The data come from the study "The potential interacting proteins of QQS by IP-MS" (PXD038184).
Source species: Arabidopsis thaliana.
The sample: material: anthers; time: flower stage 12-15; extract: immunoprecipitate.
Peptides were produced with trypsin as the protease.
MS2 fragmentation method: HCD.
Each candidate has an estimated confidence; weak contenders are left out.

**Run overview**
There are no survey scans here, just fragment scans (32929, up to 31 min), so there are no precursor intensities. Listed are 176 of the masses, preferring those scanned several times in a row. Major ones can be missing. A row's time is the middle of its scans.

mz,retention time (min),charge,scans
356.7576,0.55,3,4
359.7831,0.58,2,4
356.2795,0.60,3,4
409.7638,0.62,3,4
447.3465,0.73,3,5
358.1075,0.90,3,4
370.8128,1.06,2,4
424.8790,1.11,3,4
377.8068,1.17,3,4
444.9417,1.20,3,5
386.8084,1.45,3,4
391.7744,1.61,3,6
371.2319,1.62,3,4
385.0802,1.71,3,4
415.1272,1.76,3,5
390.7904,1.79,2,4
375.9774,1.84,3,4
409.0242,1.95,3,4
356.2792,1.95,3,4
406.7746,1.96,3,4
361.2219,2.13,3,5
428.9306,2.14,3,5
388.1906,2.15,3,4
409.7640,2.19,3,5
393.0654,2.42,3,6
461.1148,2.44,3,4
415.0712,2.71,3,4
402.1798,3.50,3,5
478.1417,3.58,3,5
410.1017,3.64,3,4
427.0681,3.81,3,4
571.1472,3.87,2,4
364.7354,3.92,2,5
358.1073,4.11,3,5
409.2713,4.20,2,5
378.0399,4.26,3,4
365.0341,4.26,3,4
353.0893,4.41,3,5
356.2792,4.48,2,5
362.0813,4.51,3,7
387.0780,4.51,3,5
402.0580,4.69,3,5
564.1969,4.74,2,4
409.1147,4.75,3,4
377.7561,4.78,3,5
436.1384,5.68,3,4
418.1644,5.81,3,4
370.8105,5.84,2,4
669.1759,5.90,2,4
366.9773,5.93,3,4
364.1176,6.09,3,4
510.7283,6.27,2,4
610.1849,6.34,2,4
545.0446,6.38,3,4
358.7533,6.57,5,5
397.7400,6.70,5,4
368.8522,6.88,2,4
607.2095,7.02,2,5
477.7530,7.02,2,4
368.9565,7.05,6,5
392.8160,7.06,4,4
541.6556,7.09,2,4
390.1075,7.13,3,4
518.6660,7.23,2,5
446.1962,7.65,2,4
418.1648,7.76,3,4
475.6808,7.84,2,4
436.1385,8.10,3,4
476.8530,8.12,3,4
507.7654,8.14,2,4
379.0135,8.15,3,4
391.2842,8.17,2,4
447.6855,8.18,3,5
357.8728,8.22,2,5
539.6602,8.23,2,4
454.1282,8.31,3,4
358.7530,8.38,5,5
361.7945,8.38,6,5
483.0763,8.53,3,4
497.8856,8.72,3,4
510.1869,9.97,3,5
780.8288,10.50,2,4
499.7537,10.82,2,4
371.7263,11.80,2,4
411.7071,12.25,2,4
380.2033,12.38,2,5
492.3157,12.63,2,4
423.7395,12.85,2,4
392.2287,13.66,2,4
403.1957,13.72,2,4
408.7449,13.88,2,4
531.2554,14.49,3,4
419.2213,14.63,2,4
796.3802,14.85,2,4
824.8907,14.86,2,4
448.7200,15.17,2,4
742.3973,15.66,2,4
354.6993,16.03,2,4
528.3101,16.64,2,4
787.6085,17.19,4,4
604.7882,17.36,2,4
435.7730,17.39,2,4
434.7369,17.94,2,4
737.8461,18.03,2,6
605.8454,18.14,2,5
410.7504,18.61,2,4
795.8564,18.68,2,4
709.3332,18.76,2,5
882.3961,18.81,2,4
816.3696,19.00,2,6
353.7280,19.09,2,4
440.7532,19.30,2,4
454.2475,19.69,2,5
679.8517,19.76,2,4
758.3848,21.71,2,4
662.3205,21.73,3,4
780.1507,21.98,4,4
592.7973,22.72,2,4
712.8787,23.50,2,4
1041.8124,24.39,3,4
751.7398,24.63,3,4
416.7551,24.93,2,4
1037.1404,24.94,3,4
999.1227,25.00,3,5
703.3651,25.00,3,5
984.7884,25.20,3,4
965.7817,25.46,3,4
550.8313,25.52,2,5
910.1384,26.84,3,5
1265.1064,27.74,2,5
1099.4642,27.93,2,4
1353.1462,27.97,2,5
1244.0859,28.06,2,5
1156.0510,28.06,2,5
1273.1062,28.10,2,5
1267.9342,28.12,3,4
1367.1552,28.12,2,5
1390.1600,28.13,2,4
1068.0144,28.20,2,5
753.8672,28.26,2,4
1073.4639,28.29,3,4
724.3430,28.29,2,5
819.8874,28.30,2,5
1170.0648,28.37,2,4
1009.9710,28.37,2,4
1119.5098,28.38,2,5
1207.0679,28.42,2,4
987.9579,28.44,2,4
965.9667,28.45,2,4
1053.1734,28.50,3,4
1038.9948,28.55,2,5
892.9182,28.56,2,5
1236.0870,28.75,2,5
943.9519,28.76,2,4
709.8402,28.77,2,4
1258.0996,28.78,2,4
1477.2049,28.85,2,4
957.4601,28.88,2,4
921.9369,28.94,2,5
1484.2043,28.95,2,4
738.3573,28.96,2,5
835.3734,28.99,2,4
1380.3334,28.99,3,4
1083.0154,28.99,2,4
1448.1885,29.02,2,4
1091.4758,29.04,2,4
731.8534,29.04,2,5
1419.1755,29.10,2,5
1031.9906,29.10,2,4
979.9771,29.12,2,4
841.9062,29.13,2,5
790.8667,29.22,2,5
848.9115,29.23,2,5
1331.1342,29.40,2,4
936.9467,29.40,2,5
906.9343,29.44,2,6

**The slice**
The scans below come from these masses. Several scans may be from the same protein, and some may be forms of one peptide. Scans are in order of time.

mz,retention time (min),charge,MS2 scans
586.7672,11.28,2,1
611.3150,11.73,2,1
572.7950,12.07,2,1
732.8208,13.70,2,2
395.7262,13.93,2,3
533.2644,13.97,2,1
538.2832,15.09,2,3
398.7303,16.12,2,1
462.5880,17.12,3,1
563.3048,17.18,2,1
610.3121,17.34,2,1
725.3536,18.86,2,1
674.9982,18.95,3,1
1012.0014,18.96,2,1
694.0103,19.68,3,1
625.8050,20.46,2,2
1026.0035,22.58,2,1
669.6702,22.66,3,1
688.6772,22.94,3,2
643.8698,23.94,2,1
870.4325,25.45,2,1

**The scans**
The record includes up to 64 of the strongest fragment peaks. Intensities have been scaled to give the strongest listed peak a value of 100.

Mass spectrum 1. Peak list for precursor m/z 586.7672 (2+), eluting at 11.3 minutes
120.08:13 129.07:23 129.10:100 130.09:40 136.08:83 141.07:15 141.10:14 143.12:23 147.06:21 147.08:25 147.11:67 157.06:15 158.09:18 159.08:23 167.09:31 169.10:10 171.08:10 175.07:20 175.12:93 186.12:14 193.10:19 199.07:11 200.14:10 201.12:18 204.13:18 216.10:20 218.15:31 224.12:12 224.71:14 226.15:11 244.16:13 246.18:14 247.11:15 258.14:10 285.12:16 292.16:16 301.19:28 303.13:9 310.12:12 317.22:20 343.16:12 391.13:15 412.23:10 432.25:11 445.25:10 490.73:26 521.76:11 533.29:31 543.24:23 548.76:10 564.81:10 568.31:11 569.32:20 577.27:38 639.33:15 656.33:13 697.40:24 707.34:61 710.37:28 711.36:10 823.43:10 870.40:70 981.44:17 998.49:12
Candidate peptides:
* SSQYC(pam)TDVAK | 90%
Protein: 2-oxoglutarate dehydrogenase, mitochondrial (At3g55410, F4IWV2)
What each peak is: y1 (147.11) | y2 (218.15) | y3 (317.22) | y4 (432.25) | y5 (533.29) | y6 (707.34) | y7 (870.40) | y9++ (543.24) | b2 (175.07) | b3 (303.13) | y1-H2O (129.10) | y1-NH3 (130.09) | y2-H2O (200.14) | y2-NH3 (201.12) | y5-H2O++ (258.14) | y8-NH3 (981.44) | y8-H2O++ (490.73) | b2-H2O (157.06) | b3-H2O (285.12) | a2 (147.08) | int. SQ (216.10) | int. C(pam)TD (391.13) | Imm-Y (136.08)

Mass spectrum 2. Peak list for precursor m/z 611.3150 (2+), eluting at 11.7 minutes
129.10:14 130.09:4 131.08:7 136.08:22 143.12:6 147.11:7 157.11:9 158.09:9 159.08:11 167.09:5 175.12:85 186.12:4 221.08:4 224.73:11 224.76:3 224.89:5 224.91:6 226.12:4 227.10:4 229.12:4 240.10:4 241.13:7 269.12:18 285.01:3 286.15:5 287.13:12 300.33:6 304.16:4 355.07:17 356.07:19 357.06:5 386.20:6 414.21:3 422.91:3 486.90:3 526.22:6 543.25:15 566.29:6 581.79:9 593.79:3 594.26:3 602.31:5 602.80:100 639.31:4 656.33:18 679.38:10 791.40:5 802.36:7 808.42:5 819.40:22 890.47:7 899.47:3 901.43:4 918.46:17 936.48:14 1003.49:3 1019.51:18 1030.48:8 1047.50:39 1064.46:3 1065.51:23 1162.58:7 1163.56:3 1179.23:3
Candidate peptides:
* REQEIYVER | 99%
Protein: Protein QUA-QUINE STARCH (QQS, Q3E7K4)
What each peak is: y1 (175.12) | y2 (304.16) | y4 (566.29) | y5 (679.38) | y6 (808.42) | y7 (936.48) | y8 (1065.51) | b2 (286.15) | b3 (414.21) | b4 (543.25) | b5 (656.33) | b6 (819.40) | b7 (918.46) | b8 (1047.50) | y1-H2O (157.11) | y1-NH3 (158.09) | y2-NH3 (287.13) | y3-NH3 (386.20) | y6-NH3 (791.40) | b2-NH3 (269.12) | b4-NH3 (526.22) | b5-NH3 (639.31) | b6-NH3 (802.36) | b7-NH3 (901.43) | b8-NH3 (1030.48) | a7 (890.47) | a8 (1019.51) | parent-H2O++ (602.31) | parent-NH3++ (602.80) | int. VE (229.12) | Imm-Y (136.08)

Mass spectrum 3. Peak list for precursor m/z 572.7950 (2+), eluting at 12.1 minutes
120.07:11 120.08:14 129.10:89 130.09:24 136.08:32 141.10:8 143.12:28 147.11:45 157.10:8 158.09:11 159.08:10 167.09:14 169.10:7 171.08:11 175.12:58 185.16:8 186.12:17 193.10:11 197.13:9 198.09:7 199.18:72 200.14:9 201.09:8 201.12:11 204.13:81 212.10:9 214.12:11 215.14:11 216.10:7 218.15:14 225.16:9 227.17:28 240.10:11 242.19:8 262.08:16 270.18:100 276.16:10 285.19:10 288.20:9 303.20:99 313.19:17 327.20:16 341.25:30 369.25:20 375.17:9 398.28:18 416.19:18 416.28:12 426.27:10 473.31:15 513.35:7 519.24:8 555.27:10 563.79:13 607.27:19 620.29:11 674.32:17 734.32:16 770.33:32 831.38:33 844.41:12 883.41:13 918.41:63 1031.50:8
Candidate peptides:
* IISPNTED(cam)AK | 40%
* IISPNTE(cam)DAK | 35%
* other | 25%
Protein: 26S proteasome regulatory subunit 7 homolog A (RPT1A, Q9SSB5) (or a close relative), if the peptide is right
What each peak is (top candidate): y1 (147.11) | y2 (218.15) | y4 (519.24) | y5 (620.29) | y6 (734.32) | y7 (831.38) | y7++ (416.19) | y8 (918.41) | y9 (1031.50) | b2 (227.17) | y1-H2O (129.10) | y1-NH3 (130.09) | y2-H2O (200.14) | y2-NH3 (201.12) | a2 (199.18) | parent-H2O++ (563.79)

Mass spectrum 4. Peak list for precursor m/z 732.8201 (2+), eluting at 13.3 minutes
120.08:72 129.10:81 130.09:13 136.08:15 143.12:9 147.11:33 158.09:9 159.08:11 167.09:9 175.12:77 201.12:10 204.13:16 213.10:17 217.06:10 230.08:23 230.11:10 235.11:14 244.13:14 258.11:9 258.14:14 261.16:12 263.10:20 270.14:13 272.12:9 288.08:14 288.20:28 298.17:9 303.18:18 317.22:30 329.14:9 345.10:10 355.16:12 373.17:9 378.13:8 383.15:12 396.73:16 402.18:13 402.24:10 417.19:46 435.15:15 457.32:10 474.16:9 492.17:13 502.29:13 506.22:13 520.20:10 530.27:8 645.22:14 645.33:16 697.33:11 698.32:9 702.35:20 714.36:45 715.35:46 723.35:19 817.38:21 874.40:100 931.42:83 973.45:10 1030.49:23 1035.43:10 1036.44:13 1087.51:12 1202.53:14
Candidate peptides:
* FDDGVGGDNE(cam)VQR | 35%
* FDDGVGGD(cam)NEVQR | 35%
* other | 30%
Protein: 26S proteasome regulatory subunit 7 homolog A (RPT1A, Q9SSB5), if the peptide is right
What each peak is (top candidate): y1 (175.12) | y2 (303.18) | y3 (402.24) | y5 (702.35) | y6 (817.38) | y7 (874.40) | y8 (931.42) | y9 (1030.49) | y10 (1087.51) | y11 (1202.53) | b2 (263.10) | b3 (378.13) | b4 (435.15) | y1-NH3 (158.09) | a2 (235.11) | int. GGD (230.08) | int. DGV (272.12) | int. DDG (288.08) | int. DGVG (329.14) | Imm-F (120.08)

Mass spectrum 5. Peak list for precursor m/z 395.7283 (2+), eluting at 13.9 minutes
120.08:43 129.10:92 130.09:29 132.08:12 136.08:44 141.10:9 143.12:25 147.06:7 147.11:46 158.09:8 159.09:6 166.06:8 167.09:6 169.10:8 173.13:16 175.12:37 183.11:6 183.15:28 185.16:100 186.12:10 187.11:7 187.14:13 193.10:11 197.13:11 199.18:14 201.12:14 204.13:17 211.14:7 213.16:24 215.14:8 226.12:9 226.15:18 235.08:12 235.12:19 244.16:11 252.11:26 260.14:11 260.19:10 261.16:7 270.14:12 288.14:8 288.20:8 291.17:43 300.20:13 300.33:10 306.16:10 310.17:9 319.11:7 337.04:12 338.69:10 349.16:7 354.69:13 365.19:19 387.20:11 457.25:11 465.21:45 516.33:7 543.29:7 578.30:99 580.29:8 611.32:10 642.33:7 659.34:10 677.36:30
Candidate peptides:
* LVLC(pam)SGK | 90%
Protein: 2-oxoglutarate dehydrogenase, mitochondrial (At3g55410, F4IWV2)
What each peak is: y1 (147.11) | y2 (204.13) | y3 (291.17) | y4 (465.21) | y5 (578.30) | y6 (677.36) | b2 (213.16) | y1-H2O (129.10) | y1-NH3 (130.09) | y2-H2O (186.12) | y2-NH3 (187.11) | a2 (185.16) | int. C(pam)SG (319.11)

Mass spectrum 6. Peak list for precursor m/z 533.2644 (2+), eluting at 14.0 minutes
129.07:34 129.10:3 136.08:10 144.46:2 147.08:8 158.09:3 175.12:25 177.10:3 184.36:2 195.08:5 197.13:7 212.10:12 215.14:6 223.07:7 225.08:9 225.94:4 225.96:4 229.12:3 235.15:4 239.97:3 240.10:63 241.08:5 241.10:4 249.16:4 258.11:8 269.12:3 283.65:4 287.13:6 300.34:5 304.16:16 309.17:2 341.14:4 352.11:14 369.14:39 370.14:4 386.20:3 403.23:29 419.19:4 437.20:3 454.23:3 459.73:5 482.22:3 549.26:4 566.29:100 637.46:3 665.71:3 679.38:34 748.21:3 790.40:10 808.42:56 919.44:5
Compared with scan 2, the neutral mass is about 156.10 Da lighter. The peaks in common include scan 2's y1, y2, y4, y5 and y6. Shifted by that mass: that scan's b3 to 258.11 (b2 here).
Candidate peptides:
* EQEIYVER | 99%
Protein: Protein QUA-QUINE STARCH (QQS, Q3E7K4)
What each peak is: y1 (175.12) | y2 (304.16) | y3 (403.23) | y4 (566.29) | y4++ (283.65) | y5 (679.38) | y6 (808.42) | b2 (258.11) | y1-NH3 (158.09) | y2-NH3 (287.13) | y3-NH3 (386.20) | y4-NH3 (549.26) | y6-H2O (790.40) | y7-H2O++ (459.73) | b2-H2O (240.10) | b2-NH3 (241.08) | b3-H2O (369.14) | int. VE (229.12) | Imm-Y (136.08)

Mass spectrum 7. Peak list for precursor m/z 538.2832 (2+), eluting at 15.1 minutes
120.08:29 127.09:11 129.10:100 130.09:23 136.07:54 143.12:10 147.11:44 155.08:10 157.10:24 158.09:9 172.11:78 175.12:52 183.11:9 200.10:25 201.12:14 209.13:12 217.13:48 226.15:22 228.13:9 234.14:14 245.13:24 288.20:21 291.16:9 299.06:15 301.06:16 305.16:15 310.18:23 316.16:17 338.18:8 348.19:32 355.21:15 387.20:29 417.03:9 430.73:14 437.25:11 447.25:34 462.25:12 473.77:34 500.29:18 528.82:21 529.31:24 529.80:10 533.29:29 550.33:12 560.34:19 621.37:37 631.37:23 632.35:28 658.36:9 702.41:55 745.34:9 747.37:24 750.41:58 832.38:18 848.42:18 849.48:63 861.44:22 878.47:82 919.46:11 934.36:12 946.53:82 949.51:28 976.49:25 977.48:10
Candidate peptides:
* VGATDVAIC(pam)R | 75%
* other | 25%
Protein: 2-oxoglutarate dehydrogenase, mitochondrial (At3g55410, F4IWV2), if the peptide is right
What each peak is: y1 (175.12) | y3 (462.25) | y4 (533.29) | y5 (632.35) | y6 (747.37) | y7 (848.42) | y8 (919.46) | y9 (976.49) | b2 (157.10) | b3 (228.13) | y1-NH3 (158.09) | a2 (129.10)

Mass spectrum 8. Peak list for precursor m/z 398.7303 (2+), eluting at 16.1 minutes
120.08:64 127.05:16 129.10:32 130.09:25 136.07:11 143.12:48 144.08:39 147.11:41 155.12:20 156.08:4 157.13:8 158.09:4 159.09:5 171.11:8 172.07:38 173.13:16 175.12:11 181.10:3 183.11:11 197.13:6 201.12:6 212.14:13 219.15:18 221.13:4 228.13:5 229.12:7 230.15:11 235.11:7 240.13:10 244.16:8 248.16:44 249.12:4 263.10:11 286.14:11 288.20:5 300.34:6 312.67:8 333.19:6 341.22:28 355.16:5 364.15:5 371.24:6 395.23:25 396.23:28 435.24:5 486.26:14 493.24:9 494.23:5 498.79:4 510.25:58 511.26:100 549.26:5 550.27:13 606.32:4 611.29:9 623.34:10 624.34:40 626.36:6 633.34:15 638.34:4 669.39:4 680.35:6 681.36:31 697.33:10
Candidate peptides:
* (cam)-LGIDPPK | 55%
* other | 45%
Protein: 26S proteasome regulatory subunit 7 homolog A (RPT1A, Q9SSB5) (or a close relative), if the peptide is right
What each peak is: y1 (147.11) | y2 (244.16) | b1 (171.11) | b2 (228.13) | b3 (341.22) | y1-H2O (129.10) | y1-NH3 (130.09) | a1 (143.12)

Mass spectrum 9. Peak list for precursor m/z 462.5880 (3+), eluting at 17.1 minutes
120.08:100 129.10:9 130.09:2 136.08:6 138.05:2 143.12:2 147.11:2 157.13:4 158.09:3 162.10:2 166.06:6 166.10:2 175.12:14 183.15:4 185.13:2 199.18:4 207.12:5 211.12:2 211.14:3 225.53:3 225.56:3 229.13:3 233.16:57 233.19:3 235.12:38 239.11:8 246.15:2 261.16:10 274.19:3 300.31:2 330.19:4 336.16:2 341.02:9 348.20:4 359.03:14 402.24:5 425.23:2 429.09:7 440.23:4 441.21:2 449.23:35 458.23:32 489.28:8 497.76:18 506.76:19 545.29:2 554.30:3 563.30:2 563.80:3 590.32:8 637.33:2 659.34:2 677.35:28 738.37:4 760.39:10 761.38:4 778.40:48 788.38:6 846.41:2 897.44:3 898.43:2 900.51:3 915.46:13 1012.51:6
Candidate peptides:
* FILPHTSTSGVAR | 99%
Protein: Protein QUA-QUINE STARCH (QQS, Q3E7K4)
What each peak is: y1 (175.12) | y2 (246.15) | y4 (402.24) | y5 (489.28) | y6 (590.32) | y7 (677.35) | y8 (778.40) | y9 (915.46) | y9++ (458.23) | y10 (1012.51) | y10++ (506.76) | y11++ (563.30) | b2 (261.16) | y1-NH3 (158.09) | y2-NH3 (229.13) | y7-H2O (659.34) | y8-H2O (760.39) | y8-NH3 (761.38) | y9-H2O (897.44) | y9-NH3 (898.43) | y9-H2O++ (449.23) | y10-H2O++ (497.76) | y11-H2O++ (554.30) | a2 (233.16) | int. LP-CO (183.15) | int. PH-CO (207.12) | int. HT-CO (211.12) | int. LP (211.14) | int. PH (235.12) | int. HT (239.11) | int. PHT (336.16) | int. LPH (348.20) | Imm-F (120.08) | y11++ M+1 (563.80)

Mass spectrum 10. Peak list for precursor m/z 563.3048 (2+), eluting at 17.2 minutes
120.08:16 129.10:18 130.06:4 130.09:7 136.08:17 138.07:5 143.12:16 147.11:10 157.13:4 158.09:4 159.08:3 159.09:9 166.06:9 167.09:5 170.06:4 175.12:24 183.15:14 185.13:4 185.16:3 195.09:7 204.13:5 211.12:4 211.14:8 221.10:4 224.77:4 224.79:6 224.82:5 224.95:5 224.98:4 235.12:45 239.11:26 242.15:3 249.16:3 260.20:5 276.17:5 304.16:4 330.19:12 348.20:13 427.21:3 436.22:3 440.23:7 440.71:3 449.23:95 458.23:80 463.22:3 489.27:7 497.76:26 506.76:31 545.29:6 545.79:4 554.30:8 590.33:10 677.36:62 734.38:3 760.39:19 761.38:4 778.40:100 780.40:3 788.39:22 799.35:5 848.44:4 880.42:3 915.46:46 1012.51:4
Relative to scan 9, this peptide measures about 260.15 Da lighter. Recurring here: that scan's y5, y6, y7, y8, y9, y9++, y10 and y10++.
Candidate peptides:
* LPHTSTSGVAR | 99%
Protein: Protein QUA-QUINE STARCH (QQS, Q3E7K4)
What each peak is: y1 (175.12) | y5 (489.27) | y6 (590.33) | y7 (677.36) | y8 (778.40) | y9 (915.46) | y9++ (458.23) | y10 (1012.51) | y10++ (506.76) | b2 (211.14) | b3 (348.20) | y1-NH3 (158.09) | y8-H2O (760.39) | y8-NH3 (761.38) | y9-H2O++ (449.23) | y10-H2O++ (497.76) | b3-H2O (330.19) | a2 (183.15) | parent-H2O++ (554.30) | int. HT-CO (211.12) | int. HT-H2O (221.10) | int. PH (235.12) | int. HT (239.11)

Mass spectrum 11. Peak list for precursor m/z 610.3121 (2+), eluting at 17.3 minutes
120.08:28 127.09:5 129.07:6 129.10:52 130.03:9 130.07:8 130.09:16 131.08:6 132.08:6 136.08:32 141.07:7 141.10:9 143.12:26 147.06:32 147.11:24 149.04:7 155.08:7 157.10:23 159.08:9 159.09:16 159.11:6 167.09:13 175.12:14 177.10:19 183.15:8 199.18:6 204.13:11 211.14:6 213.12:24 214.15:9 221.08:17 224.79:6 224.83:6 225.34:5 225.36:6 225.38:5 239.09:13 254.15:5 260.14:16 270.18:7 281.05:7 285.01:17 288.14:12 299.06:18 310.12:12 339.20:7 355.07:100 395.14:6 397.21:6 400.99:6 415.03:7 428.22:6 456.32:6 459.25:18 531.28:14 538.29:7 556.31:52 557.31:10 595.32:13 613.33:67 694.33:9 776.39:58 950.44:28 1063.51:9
Candidate peptides:
* GVLC(pam)YGPPGTGK | 90%
Protein: 26S proteasome regulatory subunit 7 homolog A (RPT1A, Q9SSB5)
What each peak is: y1 (147.11) | y2 (204.13) | y5 (459.25) | y6 (556.31) | y7 (613.33) | y8 (776.39) | y9 (950.44) | y10 (1063.51) | b2 (157.10) | b3 (270.18) | y1-NH3 (130.09) | y6-H2O (538.29) | y7-H2O (595.32) | a2 (129.10) | int. GP-CO (127.09) | int. GT-CO (131.08) | int. GT-H2O (141.07) | int. GP (155.08) | int. GT (159.08) | int. LC(pam)-CO (260.14) | int. LC(pam) (288.14) | int. C(pam)YG (395.14) | Imm-Y (136.08)

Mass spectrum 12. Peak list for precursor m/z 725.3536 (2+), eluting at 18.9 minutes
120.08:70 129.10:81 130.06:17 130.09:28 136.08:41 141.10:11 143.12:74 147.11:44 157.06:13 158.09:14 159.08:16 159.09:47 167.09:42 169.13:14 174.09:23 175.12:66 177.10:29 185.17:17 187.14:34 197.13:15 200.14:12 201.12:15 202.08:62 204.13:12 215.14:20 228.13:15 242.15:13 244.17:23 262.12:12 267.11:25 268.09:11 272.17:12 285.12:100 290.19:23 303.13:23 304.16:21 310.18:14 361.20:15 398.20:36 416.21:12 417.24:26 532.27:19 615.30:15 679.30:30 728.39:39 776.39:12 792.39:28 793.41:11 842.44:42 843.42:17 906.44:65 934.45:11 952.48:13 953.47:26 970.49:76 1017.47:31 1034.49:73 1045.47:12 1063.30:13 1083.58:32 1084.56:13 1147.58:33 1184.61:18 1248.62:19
Candidate peptides:
* NSTIQNLM(ox)DIER | 99%
Protein: Protein QUA-QUINE STARCH (QQS, Q3E7K4)
What each peak is: y1 (175.12) | y2 (304.16) | y3 (417.24) | y4 (532.27) | y5 (679.30) | y6 (792.39) | y7 (906.44) | y8 (1034.49) | y9 (1147.58) | y10 (1248.62) | b2 (202.08) | b3 (303.13) | y1-NH3 (158.09) | y5-CH4SO (615.30) | y6-CH4SO (728.39) | y7-CH4SO (842.44) | y8-CH4SO (970.49) | y8-NH3 (1017.47) | y9-CH4SO (1083.58) | b3-H2O (285.12) | b4-H2O (398.20) | a2 (174.09)

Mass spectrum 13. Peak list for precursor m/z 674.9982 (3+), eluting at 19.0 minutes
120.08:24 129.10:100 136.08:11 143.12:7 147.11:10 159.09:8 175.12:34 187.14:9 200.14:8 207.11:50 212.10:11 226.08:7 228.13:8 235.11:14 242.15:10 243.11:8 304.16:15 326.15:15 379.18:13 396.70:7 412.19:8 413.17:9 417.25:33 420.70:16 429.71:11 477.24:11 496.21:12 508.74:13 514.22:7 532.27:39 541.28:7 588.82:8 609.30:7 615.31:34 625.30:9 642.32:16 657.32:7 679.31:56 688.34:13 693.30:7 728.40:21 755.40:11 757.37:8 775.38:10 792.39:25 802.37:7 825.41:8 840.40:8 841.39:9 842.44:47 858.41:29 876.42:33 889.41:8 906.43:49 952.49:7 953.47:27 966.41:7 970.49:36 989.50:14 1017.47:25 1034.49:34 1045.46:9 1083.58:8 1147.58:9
Compared with scan 12, the neutral mass is about 573.28 Da heavier. Shared peaks include that scan's y2, y3, y4, y5, y6, y7, y8 and y9. Moved by the same mass: scan 12's b2 to 775.38 (b7 here), b3 to 876.42 (b8 here).
Candidate peptides:
* SFKPNNSTIQNLM(ox)DIER | 90%
Protein: Protein QUA-QUINE STARCH (QQS, Q3E7K4)
What each peak is: y1 (175.12) | y2 (304.16) | y3 (417.25) | y4 (532.27) | y5 (679.31) | y6 (792.39) | y6++ (396.70) | y7 (906.43) | y8 (1034.49) | y9 (1147.58) | b2 (235.11) | b6 (688.34) | b7 (775.38) | b8 (876.42) | b9 (989.50) | y5-CH4SO (615.31) | y6-CH4SO (728.40) | y7-CH4SO (842.44) | y7-NH3 (889.41) | y8-CH4SO (970.49) | y8-NH3 (1017.47) | y8-H2O++ (508.74) | y9-CH4SO (1083.58) | b7-H2O (757.37) | b7-H2O++ (379.18) | b8-H2O (858.41) | b8-H2O++ (429.71) | a2 (207.11) | int. NL-CO (200.14) | int. PN (212.10) | int. NL (228.13) | int. IQ (242.15) | int. QN (243.11) | int. PNN (326.15) | int. PNNS (413.17) | int. PNNST (514.22) | Imm-F (120.08)

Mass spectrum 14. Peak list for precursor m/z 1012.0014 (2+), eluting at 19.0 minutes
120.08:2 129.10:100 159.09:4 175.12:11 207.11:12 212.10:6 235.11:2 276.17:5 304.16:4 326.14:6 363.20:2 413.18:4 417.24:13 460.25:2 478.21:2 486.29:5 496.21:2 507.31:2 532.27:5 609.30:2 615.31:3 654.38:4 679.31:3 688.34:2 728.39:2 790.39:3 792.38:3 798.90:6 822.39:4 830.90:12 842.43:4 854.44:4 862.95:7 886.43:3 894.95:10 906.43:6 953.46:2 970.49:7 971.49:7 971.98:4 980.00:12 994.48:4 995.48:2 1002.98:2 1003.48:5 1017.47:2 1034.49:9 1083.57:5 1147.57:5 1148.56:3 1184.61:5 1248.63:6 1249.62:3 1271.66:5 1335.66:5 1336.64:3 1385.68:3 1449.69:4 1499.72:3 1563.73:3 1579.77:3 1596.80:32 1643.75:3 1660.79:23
The same neutral mass as scan 13, in a different charge state and at about the same time. The peaks in common include scan 13's y2, y3, y4, y5, y6, y7, y8 and y9.
Candidate peptides:
* SFKPNNSTIQNLM(ox)DIER | 99%
Protein: Protein QUA-QUINE STARCH (QQS, Q3E7K4)
What each peak is: y1 (175.12) | y2 (304.16) | y3 (417.24) | y4 (532.27) | y5 (679.31) | y6 (792.38) | y7 (906.43) | y8 (1034.49) | y9 (1147.57) | y10 (1248.63) | y11 (1335.66) | y12 (1449.69) | y13 (1563.73) | y14 (1660.79) | y14++ (830.90) | y15++ (894.95) | b2 (235.11) | b3 (363.20) | b4 (460.25) | b6 (688.34) | y5-CH4SO (615.31) | y6-CH4SO (728.39) | y7-CH4SO (842.43) | y8-CH4SO (970.49) | y8-NH3 (1017.47) | y9-CH4SO (1083.57) | y11-CH4SO (1271.66) | y14-CH4SO (1596.80) | y14-NH3 (1643.75) | y14-CH4SO++ (798.90) | y14-NH3++ (822.39) | y15-CH4SO++ (862.95) | y15-NH3++ (886.43) | b9-H2O (971.49) | a2 (207.11) | parent-CH4SO++ (980.00) | parent-H2O++ (1002.98) | parent-NH3++ (1003.48) | int. PNN (326.14) | int. PNNS (413.18) | Imm-F (120.08)

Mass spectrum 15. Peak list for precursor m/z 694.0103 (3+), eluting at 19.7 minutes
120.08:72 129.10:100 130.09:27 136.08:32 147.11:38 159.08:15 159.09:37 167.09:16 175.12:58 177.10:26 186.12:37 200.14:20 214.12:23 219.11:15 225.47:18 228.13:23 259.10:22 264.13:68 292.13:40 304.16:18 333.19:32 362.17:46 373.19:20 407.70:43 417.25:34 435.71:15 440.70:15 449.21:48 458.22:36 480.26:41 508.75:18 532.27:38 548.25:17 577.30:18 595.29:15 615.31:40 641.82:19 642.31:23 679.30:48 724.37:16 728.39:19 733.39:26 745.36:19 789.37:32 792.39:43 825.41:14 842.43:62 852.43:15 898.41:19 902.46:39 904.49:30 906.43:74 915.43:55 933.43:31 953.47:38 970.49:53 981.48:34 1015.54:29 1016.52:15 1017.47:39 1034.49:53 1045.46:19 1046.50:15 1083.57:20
Compared with scan 14, this peptide measures about 57.02 Da heavier. Shared peaks include scan 14's y1, y2, y3, y4, y5, y6, y7 and y8. Moved by the same mass: scan 14's b2 to 292.13, b6 to 745.36.
Candidate peptides:
* (cam)-SFKPNNSTIQNLM(ox)DIER | 60%
* other | 40%
Protein: Protein QUA-QUINE STARCH (QQS, Q3E7K4), if the peptide is right
What each peak is: y1 (175.12) | y2 (304.16) | y3 (417.25) | y4 (532.27) | y5 (679.30) | y6 (792.39) | y7 (906.43) | y8 (1034.49) | b2 (292.13) | b6 (745.36) | b6++ (373.19) | b8 (933.43) | y5-CH4SO (615.31) | y6-CH4SO (728.39) | y7-CH4SO (842.43) | y8-CH4SO (970.49) | y8-NH3 (1017.47) | y8-H2O++ (508.75) | y9-CH4SO (1083.57) | b7-H2O++ (407.70) | b8-H2O (915.43) | b8-H2O++ (458.22) | a2 (264.13) | int. NL-CO (200.14) | int. NL (228.13) | Imm-F (120.08)

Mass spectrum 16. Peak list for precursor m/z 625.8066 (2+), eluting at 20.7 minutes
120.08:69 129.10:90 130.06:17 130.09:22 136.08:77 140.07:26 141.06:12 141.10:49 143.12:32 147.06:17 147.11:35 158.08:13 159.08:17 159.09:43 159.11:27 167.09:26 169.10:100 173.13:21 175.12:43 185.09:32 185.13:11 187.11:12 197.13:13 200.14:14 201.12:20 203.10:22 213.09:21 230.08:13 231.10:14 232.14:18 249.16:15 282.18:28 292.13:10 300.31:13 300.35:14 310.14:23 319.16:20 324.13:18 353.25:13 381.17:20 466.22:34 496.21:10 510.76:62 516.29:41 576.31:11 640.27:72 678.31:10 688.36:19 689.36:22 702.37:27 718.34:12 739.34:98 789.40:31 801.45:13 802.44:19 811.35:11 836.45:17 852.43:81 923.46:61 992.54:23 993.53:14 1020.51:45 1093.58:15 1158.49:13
Candidate peptides:
* ETPAIVC(pam)FGDK | 90%
Protein: Heat shock 70 kDa protein 14 (HSP70-14, Q9S7C0) (or a close relative)
What each peak is: y1 (147.11) | y3 (319.16) | y4 (466.22) | y5 (640.27) | y6 (739.34) | y7 (852.43) | y8 (923.46) | y9 (1020.51) | y9++ (510.76) | b2 (231.10) | y1-H2O (129.10) | y1-NH3 (130.09) | b2-H2O (213.09) | b3-H2O (310.14) | b4-H2O (381.17) | a2 (203.10) | int. PAI (282.18) | Imm-F (120.08)

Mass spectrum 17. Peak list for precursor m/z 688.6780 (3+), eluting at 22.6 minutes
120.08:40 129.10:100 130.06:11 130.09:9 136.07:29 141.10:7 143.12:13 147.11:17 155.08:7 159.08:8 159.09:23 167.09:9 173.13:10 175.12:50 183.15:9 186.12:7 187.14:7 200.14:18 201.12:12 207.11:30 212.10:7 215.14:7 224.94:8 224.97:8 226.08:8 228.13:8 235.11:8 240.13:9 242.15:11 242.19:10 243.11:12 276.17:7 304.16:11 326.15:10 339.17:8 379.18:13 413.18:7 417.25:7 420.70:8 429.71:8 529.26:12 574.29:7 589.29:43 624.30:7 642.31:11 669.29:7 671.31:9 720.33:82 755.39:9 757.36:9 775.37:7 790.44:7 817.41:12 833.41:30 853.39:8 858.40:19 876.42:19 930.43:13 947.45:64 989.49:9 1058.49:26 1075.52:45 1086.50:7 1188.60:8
Against scan 14, the neutral mass is about 41.02 Da heavier. The peaks in common include that scan's b2, y1, y2 and y3. Shifted by that mass: scan 14's y5 to 720.33, y6 to 833.41, y7 to 947.45, y8 to 1075.52, y9 to 1188.60.
Candidate peptides:
* SFKPNNSTIQNLMD(cam)IER | 75%
* other | 25%
Protein: Protein QUA-QUINE STARCH (QQS, Q3E7K4), if the peptide is right
What each peak is: y1 (175.12) | y2 (304.16) | y3 (417.25) | y4 (589.29) | y5 (720.33) | y6 (833.41) | y7 (947.45) | y8 (1075.52) | y9 (1188.60) | b2 (235.11) | b5 (574.29) | b7 (775.37) | b8 (876.42) | y7-NH3 (930.43) | y8-NH3 (1058.49) | y8-H2O++ (529.26) | b6-NH3 (671.31) | b7-H2O (757.36) | b7-H2O++ (379.18) | b8-H2O (858.40) | b8-H2O++ (429.71) | a2 (207.11) | int. TI-CO (187.14) | int. NL-CO (200.14) | int. PN (212.10) | int. TI (215.14) | int. NL (228.13) | int. IQ (242.15) | int. QN (243.11) | int. FK (276.17) | int. PNN (326.15) | int. PNNS (413.18) | Imm-F (120.08)

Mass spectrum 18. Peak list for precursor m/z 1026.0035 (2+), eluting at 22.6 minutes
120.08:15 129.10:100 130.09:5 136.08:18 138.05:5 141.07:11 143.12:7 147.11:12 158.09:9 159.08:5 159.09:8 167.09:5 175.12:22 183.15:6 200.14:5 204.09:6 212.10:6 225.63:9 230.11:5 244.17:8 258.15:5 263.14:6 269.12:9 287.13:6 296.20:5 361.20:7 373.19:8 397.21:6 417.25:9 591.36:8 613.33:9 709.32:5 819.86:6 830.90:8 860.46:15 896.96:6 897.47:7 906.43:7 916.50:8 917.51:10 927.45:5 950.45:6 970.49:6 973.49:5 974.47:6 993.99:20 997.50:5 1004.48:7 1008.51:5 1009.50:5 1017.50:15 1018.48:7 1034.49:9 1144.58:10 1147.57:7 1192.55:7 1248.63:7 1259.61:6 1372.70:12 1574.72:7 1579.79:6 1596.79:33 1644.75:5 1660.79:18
Relative to scan 14, this peptide measures about 28.00 Da heavier. The peaks in common include that scan's y1, y3, y7, y8, y9, y10, y14 and y14++.
Candidate peptides:
* (fo)-SFKPNNSTIQNLM(ox)DIER | 70%
* S(fo)FKPNNSTIQNLM(ox)DIER | 20%
Protein: Protein QUA-QUINE STARCH (QQS, Q3E7K4)
What each peak is (top candidate): y1 (175.12) | y3 (417.25) | y7 (906.43) | y8 (1034.49) | y9 (1147.57) | y10 (1248.63) | y14 (1660.79) | y14++ (830.90) | b9 (1017.50) | b11 (1259.61) | b12 (1372.70) | y1-NH3 (158.09) | y2-NH3 (287.13) | y8-CH4SO (970.49) | y14-CH4SO (1596.79) | b3-H2O (373.19) | parent-CH4SO++ (993.99) | Imm-F (120.08)

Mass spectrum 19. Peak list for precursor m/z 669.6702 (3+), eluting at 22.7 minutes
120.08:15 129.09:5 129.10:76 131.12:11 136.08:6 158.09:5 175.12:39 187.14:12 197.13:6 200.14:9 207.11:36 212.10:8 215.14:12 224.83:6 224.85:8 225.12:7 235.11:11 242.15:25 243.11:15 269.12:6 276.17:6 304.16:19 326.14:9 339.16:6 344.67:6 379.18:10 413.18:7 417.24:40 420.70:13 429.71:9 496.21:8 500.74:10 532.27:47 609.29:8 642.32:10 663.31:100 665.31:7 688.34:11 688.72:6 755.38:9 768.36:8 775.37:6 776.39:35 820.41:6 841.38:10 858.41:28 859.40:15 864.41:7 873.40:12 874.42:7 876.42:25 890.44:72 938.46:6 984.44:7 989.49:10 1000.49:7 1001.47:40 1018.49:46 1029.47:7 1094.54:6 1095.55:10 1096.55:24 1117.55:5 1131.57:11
Relative to scan 13, this peptide measures about 15.98 Da lighter. Shared peaks include that scan's b6, b7, b8, b9, y1, y2, y3 and y4. Moved by the same mass: scan 13's y5 to 663.31, y6 to 776.39, y7 to 890.44, y8 to 1018.49, y9 to 1131.57.
Candidate peptides:
* SFKPNNSTIQNLMDIER | 99%
Protein: Protein QUA-QUINE STARCH (QQS, Q3E7K4)
What each peak is: y1 (175.12) | y2 (304.16) | y3 (417.24) | y4 (532.27) | y5 (663.31) | y6 (776.39) | y7 (890.44) | y8 (1018.49) | y9 (1131.57) | b2 (235.11) | b6 (688.34) | b6++ (344.67) | b7 (775.37) | b8 (876.42) | b9 (989.49) | b10 (1117.55) | y1-NH3 (158.09) | y7-NH3 (873.40) | y8-H2O (1000.49) | y8-NH3 (1001.47) | y8-H2O++ (500.74) | b7-H2O++ (379.18) | b8-H2O (858.41) | b8-H2O++ (429.71) | a2 (207.11) | int. TI-CO (187.14) | int. TI-H2O (197.13) | int. PN (212.10) | int. TI (215.14) | int. IQ (242.15) | int. QN (243.11) | int. FK (276.17) | int. PNN (326.14) | int. PNNS (413.18) | Imm-F (120.08)

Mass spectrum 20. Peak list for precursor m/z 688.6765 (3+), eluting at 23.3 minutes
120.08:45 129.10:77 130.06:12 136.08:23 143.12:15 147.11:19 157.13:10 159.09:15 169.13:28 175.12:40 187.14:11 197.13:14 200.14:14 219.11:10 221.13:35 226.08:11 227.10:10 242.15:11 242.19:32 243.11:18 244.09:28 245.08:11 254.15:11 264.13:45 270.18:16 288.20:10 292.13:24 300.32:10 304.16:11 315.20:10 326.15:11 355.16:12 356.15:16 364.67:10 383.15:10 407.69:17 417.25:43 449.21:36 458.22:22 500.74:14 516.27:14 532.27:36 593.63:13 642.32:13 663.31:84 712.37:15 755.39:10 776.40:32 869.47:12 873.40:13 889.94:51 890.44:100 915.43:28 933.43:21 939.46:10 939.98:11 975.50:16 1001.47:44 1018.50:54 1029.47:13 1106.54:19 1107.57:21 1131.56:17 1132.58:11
Compared with scan 19, the neutral mass is about 57.02 Da heavier. Shared peaks include scan 19's y1, y2, y3, y4, y5, y6, y7 and y8. Shifted by that mass: that scan's b2 to 292.13, b8 to 933.43.
Candidate peptides:
* (cam)-SFKPNNSTIQNLMDIER | 65%
* other | 35%
Protein: Protein QUA-QUINE STARCH (QQS, Q3E7K4), if the peptide is right
What each peak is: y1 (175.12) | y2 (304.16) | y3 (417.25) | y4 (532.27) | y5 (663.31) | y6 (776.40) | y7 (890.44) | y8 (1018.50) | b2 (292.13) | b8 (933.43) | y8-NH3 (1001.47) | y8-H2O++ (500.74) | b6-NH3++ (364.67) | b7-H2O++ (407.69) | b8-H2O (915.43) | b8-H2O++ (458.22) | a2 (264.13) | int. IQ (242.15) | int. QN (243.11) | int. PNN (326.15) | Imm-F (120.08)

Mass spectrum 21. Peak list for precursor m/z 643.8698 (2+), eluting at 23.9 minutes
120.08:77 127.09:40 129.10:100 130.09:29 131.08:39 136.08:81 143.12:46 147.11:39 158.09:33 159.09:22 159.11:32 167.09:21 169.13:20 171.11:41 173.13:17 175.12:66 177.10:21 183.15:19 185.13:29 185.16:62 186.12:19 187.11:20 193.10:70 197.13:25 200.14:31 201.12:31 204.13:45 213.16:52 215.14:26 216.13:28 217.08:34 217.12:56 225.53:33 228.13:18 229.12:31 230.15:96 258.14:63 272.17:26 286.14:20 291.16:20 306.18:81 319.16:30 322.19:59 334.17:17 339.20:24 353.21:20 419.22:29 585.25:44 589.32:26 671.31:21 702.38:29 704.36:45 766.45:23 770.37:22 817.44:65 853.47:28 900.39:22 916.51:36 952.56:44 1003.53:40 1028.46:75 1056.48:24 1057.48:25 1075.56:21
Candidate peptides:
* LGLSVIDAVQSGK | 99%
Protein: Serine carboxypeptidase-like 51 (SCPL51, Q67Y83)
What each peak is: y1 (147.11) | y2 (204.13) | y3 (291.16) | y4 (419.22) | y6 (589.32) | y7 (704.36) | y8 (817.44) | y9 (916.51) | y10 (1003.53) | b2 (171.11) | y1-H2O (129.10) | y1-NH3 (130.09) | y2-H2O (186.12) | y2-NH3 (187.11) | b4-H2O (353.21) | a2 (143.12) | int. GLS (258.14) | int. DAV (286.14)

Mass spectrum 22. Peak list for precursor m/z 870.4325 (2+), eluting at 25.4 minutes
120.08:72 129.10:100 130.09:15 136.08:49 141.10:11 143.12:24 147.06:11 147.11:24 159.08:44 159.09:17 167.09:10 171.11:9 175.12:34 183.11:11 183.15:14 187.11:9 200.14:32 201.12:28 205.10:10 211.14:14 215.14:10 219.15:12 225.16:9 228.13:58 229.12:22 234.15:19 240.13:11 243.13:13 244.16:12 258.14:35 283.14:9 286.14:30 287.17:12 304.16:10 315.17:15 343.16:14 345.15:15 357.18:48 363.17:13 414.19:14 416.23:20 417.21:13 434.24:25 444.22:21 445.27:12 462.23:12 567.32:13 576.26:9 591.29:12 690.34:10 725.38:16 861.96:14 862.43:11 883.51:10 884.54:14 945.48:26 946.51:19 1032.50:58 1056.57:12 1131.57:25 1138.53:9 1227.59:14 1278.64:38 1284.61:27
Candidate peptides:
* FGTGVFVSGYSASFVSK | 99%
Protein: GST N-terminal domain-containing protein (Q8LAP7)
What each peak is: y1 (147.11) | y2 (234.15) | y5 (567.32) | y7 (725.38) | y9 (945.48) | y10 (1032.50) | y11 (1131.57) | y12 (1278.64) | b2 (205.10) | b4 (363.17) | b5 (462.23) | y1-H2O (129.10) | y1-NH3 (130.09) | b4-H2O (345.15) | b5-H2O (444.22) | b6-H2O (591.29) | a5 (434.24) | int. TGV-H2O (240.13) | int. TGV (258.14) | int. GVF (304.16) | int. GTGV (315.17) | Imm-F (120.08) | Imm-Y (136.08)

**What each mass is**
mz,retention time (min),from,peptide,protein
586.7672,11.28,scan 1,SSQYC(pam)TDVAK,"2-oxoglutarate dehydrogenase, mitochondrial (F4IWV2)"
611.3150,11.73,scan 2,REQEIYVER,QQS
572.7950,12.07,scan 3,IISPNTED(cam)AK (only a guess),"RPT1A (or a close relative), if the peptide is right"
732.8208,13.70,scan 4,FDDGVGGDNE(cam)VQR (only a guess),"RPT1A, if the peptide is right"
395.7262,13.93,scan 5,LVLC(pam)SGK,"2-oxoglutarate dehydrogenase, mitochondrial (F4IWV2)"
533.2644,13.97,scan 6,EQEIYVER,QQS
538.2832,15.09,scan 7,VGATDVAIC(pam)R (uncertain),"2-oxoglutarate dehydrogenase, mitochondrial (F4IWV2), if the peptide is right"
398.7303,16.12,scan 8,(cam)-LGIDPPK (uncertain),"RPT1A (or a close relative), if the peptide is right"
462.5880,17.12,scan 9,FILPHTSTSGVAR,QQS
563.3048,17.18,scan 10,LPHTSTSGVAR,QQS
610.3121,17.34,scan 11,GVLC(pam)YGPPGTGK,RPT1A
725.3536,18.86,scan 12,NSTIQNLM(ox)DIER,QQS
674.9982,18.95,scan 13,SFKPNNSTIQNLM(ox)DIER,QQS
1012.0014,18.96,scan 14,SFKPNNSTIQNLM(ox)DIER,QQS
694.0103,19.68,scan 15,(cam)-SFKPNNSTIQNLM(ox)DIER (uncertain),"QQS, if the peptide is right"
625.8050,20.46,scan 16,ETPAIVC(pam)FGDK,HSP70-14 (or a close relative)
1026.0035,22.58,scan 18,(fo)-SFKPNNSTIQNLM(ox)DIER (site uncertain),QQS
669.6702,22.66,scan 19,SFKPNNSTIQNLMDIER,QQS
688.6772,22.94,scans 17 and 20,SFKPNNSTIQNLMD(cam)IER (uncertain),"QQS, if the peptide is right"
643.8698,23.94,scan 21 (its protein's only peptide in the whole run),LGLSVIDAVQSGK,SCPL51 (rests on one peptide)
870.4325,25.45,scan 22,FGTGVFVSGYSASFVSK,GST N-terminal domain-containing protein (Q8LAP7)

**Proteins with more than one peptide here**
- Scans 1 and 5: 2 peptides of 2-oxoglutarate dehydrogenase, mitochondrial (At3g55410, F4IWV2). These scans cover residues 445-454 and 894-900 of its 1017 residues. Scan 7 may belong here too.
- Scans 2, 6, 9, 10, 12, 13, 14, 18 and 19: 6 peptides of Protein QUA-QUINE STARCH (QQS, Q3E7K4). These scans cover residues 5-43 of its 59 residues. Scans 15, 17 and 20 may belong here too.